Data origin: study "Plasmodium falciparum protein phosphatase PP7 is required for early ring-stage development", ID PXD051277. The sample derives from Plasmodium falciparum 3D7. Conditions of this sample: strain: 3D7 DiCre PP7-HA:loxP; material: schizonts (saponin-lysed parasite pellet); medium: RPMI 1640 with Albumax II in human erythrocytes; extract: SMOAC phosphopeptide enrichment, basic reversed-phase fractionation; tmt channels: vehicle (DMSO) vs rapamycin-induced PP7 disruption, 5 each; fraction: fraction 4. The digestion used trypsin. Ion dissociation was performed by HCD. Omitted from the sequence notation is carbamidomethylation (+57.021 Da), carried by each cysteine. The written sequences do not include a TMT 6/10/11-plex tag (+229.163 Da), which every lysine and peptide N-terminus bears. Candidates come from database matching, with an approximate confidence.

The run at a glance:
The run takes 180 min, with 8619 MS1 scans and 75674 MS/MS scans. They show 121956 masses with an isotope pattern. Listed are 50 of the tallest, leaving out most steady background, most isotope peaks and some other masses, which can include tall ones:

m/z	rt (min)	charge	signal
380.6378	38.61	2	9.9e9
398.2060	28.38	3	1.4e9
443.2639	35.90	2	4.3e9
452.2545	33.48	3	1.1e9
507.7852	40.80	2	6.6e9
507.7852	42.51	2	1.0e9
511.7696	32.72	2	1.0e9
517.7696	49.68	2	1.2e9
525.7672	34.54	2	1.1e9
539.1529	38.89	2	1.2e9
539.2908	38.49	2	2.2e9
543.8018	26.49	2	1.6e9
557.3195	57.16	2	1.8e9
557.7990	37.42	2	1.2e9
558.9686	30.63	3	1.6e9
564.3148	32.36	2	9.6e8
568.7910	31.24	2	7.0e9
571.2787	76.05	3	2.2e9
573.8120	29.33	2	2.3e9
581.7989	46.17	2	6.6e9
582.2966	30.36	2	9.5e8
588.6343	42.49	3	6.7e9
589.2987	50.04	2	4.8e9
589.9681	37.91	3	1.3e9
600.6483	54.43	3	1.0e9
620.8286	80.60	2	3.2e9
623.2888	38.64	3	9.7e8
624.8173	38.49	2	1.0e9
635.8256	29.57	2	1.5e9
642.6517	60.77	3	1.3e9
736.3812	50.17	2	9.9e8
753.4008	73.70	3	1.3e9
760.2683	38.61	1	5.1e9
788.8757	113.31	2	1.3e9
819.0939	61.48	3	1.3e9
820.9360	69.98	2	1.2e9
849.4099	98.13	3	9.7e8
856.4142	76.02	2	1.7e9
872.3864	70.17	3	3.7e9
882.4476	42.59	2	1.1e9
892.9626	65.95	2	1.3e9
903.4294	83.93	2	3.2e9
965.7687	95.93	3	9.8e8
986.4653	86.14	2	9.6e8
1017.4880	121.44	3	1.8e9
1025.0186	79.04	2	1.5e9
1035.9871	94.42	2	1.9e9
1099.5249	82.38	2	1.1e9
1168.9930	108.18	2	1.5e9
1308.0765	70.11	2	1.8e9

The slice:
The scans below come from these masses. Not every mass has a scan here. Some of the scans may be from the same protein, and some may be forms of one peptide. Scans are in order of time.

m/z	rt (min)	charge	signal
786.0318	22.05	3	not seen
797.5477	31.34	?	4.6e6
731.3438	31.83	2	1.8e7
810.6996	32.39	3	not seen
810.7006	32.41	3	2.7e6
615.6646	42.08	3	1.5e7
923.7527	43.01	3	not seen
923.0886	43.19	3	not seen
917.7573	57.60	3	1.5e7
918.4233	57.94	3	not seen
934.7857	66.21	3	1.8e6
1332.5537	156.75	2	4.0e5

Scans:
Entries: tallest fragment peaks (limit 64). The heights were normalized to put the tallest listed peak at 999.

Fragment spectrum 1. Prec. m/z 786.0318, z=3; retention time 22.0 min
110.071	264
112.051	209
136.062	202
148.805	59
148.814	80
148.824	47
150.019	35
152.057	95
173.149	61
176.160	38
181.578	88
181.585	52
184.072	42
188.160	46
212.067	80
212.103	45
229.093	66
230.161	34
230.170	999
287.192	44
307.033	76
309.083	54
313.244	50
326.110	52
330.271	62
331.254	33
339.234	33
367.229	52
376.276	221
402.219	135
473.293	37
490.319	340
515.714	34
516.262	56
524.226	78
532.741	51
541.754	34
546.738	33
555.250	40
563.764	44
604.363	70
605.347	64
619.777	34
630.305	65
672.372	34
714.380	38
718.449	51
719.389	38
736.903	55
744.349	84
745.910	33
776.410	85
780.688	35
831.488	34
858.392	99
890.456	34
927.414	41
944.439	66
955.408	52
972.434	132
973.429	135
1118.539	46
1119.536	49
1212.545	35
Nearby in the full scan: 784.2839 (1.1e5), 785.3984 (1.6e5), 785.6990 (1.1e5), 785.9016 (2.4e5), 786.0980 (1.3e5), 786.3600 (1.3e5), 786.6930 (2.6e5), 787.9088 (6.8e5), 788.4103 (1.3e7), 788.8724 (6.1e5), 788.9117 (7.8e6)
Fragment ions: -
Sequence: no reliable match
Some peaks fit a peptide that may have been co-isolated: GDNNNNNHQNNNGNDNK [z=3] - 376.276 y1; 402.219 b2; 490.319 y2; 516.262 b3; 605.347 y3; 630.305 b4; 719.389 y4; 744.349 b5; 776.410 y5; 858.392 b6; 890.456 y6; 972.434 b7; 1118.539 y8

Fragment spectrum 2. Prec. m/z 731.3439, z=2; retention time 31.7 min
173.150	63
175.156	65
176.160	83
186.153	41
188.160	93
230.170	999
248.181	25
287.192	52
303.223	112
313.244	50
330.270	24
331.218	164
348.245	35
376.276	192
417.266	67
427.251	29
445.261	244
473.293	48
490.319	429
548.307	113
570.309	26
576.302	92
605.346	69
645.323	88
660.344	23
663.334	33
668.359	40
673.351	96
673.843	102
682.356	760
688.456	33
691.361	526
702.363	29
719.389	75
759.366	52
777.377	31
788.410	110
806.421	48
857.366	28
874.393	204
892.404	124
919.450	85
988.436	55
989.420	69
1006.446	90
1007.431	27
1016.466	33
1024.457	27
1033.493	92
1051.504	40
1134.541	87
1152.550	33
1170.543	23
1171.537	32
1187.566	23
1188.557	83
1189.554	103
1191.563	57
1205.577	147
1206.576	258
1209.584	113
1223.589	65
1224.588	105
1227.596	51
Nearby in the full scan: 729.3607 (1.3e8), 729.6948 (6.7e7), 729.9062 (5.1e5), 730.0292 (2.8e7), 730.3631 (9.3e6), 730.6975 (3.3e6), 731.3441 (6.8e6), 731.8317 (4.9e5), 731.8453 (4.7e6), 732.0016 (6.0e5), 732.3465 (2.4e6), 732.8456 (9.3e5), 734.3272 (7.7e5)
Fragment ions: 376.276 y1 +K; 490.319 y2 +N; 605.346 y3 +D; 719.389 y4 +N; 331.218 b1 +T; 445.261 b2 +N; 576.302 b3 +M; 473.293 y2-NH3; 702.363 y4-NH3; 788.410 y5-H3PO4; 919.450 y6-H3PO4; 1033.493 y7-H3PO4; 427.251 b2-H2O; 645.323 b4-H3PO4; 759.366 b5-H3PO4; 874.393 b6-H3PO4; 988.436 b7-H3PO4; 303.223 a1; 417.266 a2; 548.307 a3; 682.356 precursor-H3PO4++; 230.170 intact tag
Sequence: TNMS(+79.97)NDNK (prob. 0.99)

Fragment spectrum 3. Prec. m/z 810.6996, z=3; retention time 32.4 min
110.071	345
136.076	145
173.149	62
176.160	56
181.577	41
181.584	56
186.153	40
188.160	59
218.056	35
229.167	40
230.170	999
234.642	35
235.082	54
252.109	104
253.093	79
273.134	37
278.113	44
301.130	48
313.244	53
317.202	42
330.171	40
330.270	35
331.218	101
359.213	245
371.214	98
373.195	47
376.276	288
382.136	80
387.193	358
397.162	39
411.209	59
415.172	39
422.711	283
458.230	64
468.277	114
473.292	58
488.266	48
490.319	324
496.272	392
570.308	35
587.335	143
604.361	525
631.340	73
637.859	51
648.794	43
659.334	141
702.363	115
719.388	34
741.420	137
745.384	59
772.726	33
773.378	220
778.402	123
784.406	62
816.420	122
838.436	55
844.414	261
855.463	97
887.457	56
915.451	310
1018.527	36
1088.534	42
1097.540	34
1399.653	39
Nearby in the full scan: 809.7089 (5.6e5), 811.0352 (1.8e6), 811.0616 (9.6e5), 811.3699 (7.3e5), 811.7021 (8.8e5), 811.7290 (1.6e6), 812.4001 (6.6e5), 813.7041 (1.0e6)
Fragment ions: 376.276 y1 +K; 490.319 y2 +N; 604.361 y3 +N; 741.420 y4 +H; 371.214 y4++; 855.463 y5 +N; 1018.527 y6 +Y; 359.213 b1 +E; 496.272 b2 +H; 659.334 b3 +Y; 330.171 b3++; 773.378 b4 +N; 387.193 b4++; 844.414 b5 +A; 422.711 b5++; 915.451 b6 +A; 458.230 b6++; 473.292 y2-NH3; 587.335 y3-NH3; 838.436 y5-NH3; 331.218 a1; 468.277 a2; 631.340 a3; 745.384 a4; 816.420 a5; 887.457 a6; 252.109 int NH; 273.134 int HY-CO; 278.113 int YN; 301.130 int HY; 415.172 int HYN; 110.071 H immonium; 136.076 Y immonium; 230.170 intact tag
Sequence: EHYNAASS(+79.97)NEYNHNNK (prob. 0.50) / EHYNAAS(+79.97)SNEYNHNNK (prob. 0.45)

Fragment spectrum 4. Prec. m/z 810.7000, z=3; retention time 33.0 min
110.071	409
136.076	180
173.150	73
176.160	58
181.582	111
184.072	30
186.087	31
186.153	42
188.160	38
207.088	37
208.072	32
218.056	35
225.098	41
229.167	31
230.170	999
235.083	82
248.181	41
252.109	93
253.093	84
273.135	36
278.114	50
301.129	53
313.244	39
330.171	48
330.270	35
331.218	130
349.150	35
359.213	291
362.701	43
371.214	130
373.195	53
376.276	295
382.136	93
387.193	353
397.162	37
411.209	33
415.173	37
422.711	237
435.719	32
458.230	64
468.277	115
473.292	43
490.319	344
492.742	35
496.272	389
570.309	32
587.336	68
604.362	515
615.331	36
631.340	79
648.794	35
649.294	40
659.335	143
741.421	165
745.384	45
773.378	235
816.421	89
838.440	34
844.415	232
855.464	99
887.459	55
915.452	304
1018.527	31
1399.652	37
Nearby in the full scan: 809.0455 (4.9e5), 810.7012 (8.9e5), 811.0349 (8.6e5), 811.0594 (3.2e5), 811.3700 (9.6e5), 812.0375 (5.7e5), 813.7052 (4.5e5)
Fragment ions: 376.276 y1 +K; 490.319 y2 +N; 604.362 y3 +N; 741.421 y4 +H; 371.214 y4++; 855.464 y5 +N; 1018.527 y6 +Y; 359.213 b1 +E; 496.272 b2 +H; 659.335 b3 +Y; 330.171 b3++; 773.378 b4 +N; 387.193 b4++; 844.415 b5 +A; 422.711 b5++; 915.452 b6 +A; 458.230 b6++; 473.292 y2-NH3; 587.336 y3-NH3; 362.701 y4-NH3++; 838.440 y5-NH3; 492.742 b7-H3PO4++; 331.218 a1; 468.277 a2; 631.340 a3; 745.384 a4; 816.421 a5; 887.459 a6; 186.087 int NA; 252.109 int NH; 273.135 int HY-CO; 278.114 int YN; 301.129 int HY; 349.150 int YNA; 415.173 int HYN; 110.071 H immonium; 136.076 Y immonium; 230.170 intact tag
Sequence: EHYNAAS(+79.97)SNEYNHNNK (prob. 0.85) / EHYNAASS(+79.97)NEYNHNNK (prob. 0.15)

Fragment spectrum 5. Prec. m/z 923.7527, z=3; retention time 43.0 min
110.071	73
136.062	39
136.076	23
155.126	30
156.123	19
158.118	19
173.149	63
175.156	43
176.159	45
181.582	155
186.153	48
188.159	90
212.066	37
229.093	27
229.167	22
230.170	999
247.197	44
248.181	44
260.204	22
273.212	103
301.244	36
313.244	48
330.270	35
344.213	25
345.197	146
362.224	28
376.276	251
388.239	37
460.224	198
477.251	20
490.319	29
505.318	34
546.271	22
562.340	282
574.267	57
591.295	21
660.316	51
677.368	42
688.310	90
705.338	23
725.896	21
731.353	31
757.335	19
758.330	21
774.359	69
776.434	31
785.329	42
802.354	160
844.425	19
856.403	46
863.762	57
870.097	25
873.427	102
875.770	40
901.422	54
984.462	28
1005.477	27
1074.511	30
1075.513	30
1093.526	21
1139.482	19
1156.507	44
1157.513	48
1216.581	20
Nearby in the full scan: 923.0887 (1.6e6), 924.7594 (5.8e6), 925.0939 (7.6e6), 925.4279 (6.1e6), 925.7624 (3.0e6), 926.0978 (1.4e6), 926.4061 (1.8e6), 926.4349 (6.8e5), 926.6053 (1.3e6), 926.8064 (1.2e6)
Fragment ions: 376.276 y1 +K; 505.318 y2 +E; 562.340 y3 +G; 677.368 y4 +D; 776.434 y5 +V; 345.197 b1 +D; 460.224 b2 +D; 574.267 b3 +N; 688.310 b4 +N; 802.354 b5 +N; 901.422 b6 +V; 785.329 b5-NH3; 984.462 b7-CH4SO; 1156.507 b9-CH4SO; 546.271 a3; 660.316 a4; 774.359 a5; 873.427 a6; 230.170 intact tag; 1157.513 b9-CH4SO 13C
Sequence: DDNNNVM(+15.99)GDKSS(+79.97)CVDGEK as its M+2 isotope (prob. 0.70) / DDNNNVM(+15.99)GDKS(+79.97)SCVDGEK as its M+2 isotope (prob. 0.25)

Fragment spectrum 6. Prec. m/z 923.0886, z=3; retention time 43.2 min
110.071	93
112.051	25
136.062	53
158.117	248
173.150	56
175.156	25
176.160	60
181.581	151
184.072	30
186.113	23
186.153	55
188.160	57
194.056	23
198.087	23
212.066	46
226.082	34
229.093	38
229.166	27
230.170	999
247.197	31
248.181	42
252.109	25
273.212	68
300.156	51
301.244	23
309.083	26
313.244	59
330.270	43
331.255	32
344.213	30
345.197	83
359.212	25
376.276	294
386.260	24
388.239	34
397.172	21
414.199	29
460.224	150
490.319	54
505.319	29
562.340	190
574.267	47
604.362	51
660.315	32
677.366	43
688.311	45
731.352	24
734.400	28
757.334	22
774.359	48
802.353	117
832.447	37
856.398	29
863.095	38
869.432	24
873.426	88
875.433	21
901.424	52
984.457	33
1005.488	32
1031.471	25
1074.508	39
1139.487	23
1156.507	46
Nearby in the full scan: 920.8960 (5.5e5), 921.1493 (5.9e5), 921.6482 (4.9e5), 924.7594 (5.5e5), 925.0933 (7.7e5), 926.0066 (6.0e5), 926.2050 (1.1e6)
Fragment ions: 376.276 y1 +K; 505.319 y2 +E; 562.340 y3 +G; 677.366 y4 +D; 345.197 b1 +D; 460.224 b2 +D; 574.267 b3 +N; 688.311 b4 +N; 802.353 b5 +N; 901.424 b6 +V; 1005.488 y7-H3PO4; 1031.471 y14-H2O++; 984.457 b7-CH4SO; 1156.507 b9-CH4SO; 660.315 a4; 774.359 a5; 873.426 a6; 230.170 intact tag
Sequence: DDNNNVM(+15.99)GDKSS(+79.97)CVDGEK (prob. 0.75) / DDNNNVM(+15.99)GDKS(+79.97)SCVDGEK (prob. 0.20)

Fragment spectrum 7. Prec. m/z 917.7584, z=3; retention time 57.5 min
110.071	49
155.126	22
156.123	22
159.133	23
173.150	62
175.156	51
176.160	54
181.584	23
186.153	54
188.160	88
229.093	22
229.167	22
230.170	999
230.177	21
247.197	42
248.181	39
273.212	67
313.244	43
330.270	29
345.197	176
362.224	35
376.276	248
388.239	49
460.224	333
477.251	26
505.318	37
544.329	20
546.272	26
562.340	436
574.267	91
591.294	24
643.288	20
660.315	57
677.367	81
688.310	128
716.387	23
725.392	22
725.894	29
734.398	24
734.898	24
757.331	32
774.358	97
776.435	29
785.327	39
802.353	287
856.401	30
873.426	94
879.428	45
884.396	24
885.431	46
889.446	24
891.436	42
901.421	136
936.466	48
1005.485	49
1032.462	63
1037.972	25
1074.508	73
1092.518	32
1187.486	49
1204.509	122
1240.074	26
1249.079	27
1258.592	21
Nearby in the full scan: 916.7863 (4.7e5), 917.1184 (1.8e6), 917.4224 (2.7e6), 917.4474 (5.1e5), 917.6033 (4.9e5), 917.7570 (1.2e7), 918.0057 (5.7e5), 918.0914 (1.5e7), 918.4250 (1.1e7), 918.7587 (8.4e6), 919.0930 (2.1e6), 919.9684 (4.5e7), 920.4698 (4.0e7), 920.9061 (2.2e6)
Fragment ions: 376.276 y1 +K; 505.318 y2 +E; 562.340 y3 +G; 677.367 y4 +D; 776.435 y5 +V; 936.466 y6 +C; 345.197 b1 +D; 460.224 b2 +D; 574.267 b3 +N; 688.310 b4 +N; 802.353 b5 +N; 901.421 b6 +V; 1032.462 b7 +M; 1204.509 b9 +GD; 544.329 y3-H2O; 1005.485 y7-H3PO4; 1092.518 y8-H3PO4; 725.392 y9-H3PO4++; 785.327 b5-NH3; 884.396 b6-NH3; 1187.486 b9-NH3; 546.272 a3; 660.315 a4; 774.358 a5; 873.426 a6; 229.093 int NN; 230.170 intact tag; 725.894 y9-H3PO4++ 13C
Sequence: DDNNNVMGDKSS(+79.97)CVDGEK (prob. 0.80) / DDNNNVMGDKS(+79.97)SCVDGEK (prob. 0.20)

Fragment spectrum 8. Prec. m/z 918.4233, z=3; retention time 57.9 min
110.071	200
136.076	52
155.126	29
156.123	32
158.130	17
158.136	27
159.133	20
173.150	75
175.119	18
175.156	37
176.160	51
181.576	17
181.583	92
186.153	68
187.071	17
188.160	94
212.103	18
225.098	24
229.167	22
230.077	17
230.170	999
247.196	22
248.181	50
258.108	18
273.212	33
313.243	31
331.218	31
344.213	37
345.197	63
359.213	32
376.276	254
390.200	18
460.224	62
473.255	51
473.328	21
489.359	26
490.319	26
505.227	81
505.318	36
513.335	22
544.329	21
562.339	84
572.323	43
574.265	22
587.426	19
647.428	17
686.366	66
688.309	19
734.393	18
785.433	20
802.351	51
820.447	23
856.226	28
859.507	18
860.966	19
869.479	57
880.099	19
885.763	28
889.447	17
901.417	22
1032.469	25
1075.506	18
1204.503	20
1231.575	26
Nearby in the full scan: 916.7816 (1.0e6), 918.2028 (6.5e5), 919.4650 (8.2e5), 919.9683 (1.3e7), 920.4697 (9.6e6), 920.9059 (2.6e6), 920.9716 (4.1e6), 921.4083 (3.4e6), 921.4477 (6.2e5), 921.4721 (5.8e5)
Fragment ions: 376.276 y1 +K; 505.318 y2 +E; 562.339 y3 +G; 345.197 b1 +D; 460.224 b2 +D; 574.265 b3 +N; 688.309 b4 +N; 802.351 b5 +N; 901.417 b6 +V; 1032.469 b7 +M; 1204.503 b9 +GD; 544.329 y3-H2O; 230.170 intact tag
Sequence: DDNNNVMGDKSS(+79.97)CVDGEK as its M+2 isotope (prob. 0.60) / DDNNNVMGDKS(+79.97)SCVDGEK as its M+2 isotope (prob. 0.40)

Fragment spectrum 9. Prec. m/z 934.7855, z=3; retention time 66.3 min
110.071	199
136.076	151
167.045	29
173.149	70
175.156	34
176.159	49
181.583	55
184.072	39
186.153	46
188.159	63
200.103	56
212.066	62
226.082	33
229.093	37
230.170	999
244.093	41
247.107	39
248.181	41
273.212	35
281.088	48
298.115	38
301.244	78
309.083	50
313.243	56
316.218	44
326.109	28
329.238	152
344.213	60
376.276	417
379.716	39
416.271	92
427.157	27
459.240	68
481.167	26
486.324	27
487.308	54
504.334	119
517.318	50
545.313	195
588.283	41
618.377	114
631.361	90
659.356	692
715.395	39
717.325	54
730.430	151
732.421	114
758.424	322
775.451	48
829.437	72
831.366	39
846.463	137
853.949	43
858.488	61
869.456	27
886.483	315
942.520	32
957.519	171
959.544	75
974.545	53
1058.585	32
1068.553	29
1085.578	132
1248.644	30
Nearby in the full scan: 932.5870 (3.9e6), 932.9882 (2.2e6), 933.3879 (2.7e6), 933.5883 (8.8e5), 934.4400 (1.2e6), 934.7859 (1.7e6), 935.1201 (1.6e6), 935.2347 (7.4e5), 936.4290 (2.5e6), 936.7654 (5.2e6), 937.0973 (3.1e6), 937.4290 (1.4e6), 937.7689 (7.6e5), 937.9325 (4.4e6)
Fragment ions: 376.276 y1 +K; 504.334 y2 +Q; 618.377 y3 +N; 732.421 y4 +N; 846.463 y5 +N; 959.544 y6 +L; 329.238 b1 +V; 416.271 b2 +S; 545.313 b3 +E; 659.356 b4 +N; 758.424 b5 +V; 886.483 b6 +Q; 957.519 b7 +A; 1085.578 b8 +Q; 1248.644 b9 +Y; 486.324 y2-H2O; 487.308 y2-NH3; 715.395 y4-NH3; 829.437 y5-NH3; 942.520 y6-NH3; 869.456 b6-NH3; 1068.553 b8-NH3; 301.244 a1; 517.318 a3; 631.361 a4; 730.430 a5; 858.488 a6; 200.103 int QA; 226.082 int EN-H2O; 229.093 int NN; 244.093 int EN; 136.076 Y immonium; 230.170 intact tag
Sequence: VSENVQAQYAS(+79.97)NNELNNNQK (prob. 0.95)

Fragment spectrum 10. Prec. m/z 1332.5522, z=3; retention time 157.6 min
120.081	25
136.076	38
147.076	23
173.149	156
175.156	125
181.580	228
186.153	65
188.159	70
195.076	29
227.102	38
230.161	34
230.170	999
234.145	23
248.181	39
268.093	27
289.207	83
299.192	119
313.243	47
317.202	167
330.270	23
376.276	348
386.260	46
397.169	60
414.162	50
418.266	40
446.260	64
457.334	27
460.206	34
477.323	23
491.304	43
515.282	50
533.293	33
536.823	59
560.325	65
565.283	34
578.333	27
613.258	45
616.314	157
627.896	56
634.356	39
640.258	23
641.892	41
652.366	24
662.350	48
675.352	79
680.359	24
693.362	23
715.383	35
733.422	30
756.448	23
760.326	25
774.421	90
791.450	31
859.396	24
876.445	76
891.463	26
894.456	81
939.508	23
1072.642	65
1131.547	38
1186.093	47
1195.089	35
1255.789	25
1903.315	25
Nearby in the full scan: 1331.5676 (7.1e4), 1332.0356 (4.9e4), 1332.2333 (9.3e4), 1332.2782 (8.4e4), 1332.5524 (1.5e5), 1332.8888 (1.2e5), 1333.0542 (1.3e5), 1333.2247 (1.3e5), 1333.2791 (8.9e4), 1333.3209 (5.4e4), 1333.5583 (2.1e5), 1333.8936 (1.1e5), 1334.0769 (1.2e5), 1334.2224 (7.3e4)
Fragment ions: -
Sequence: unknown

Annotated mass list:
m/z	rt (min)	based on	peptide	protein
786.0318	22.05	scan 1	unassigned	-
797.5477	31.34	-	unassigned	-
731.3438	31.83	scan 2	TNMS(+79.97)NDNK	AP2 domain transcription factor, putative (Q8IAM1)
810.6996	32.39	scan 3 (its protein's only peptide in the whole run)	EHYNAASS(+79.97)NEYNHNNK (site uncertain)	Uncharacterized protein (O97306) (rests on one peptide)
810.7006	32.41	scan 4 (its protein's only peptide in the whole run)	EHYNAAS(+79.97)SNEYNHNNK (site uncertain)	Uncharacterized protein (O97306) (rests on one peptide)
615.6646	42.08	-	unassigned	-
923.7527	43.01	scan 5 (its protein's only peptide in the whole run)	DDNNNVM(+15.99)GDKSS(+79.97)CVDGEK as its M+2 isotope (site uncertain)	Uncharacterized protein (Q8IIM4) (rests on one peptide)
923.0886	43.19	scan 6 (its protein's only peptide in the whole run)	DDNNNVM(+15.99)GDKSS(+79.97)CVDGEK (site uncertain)	Uncharacterized protein (Q8IIM4) (rests on one peptide)
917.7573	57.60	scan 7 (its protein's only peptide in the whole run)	DDNNNVMGDKSS(+79.97)CVDGEK (site uncertain)	Uncharacterized protein (Q8IIM4) (rests on one peptide)
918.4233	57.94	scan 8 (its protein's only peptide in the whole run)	DDNNNVMGDKSS(+79.97)CVDGEK as its M+2 isotope (site uncertain)	Uncharacterized protein (Q8IIM4) (rests on one peptide)
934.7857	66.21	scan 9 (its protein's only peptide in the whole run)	VSENVQAQYAS(+79.97)NNELNNNQK	CCAAT-binding transcription factor, putative (Q8IEN4) (rests on one peptide)
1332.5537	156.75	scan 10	unassigned	-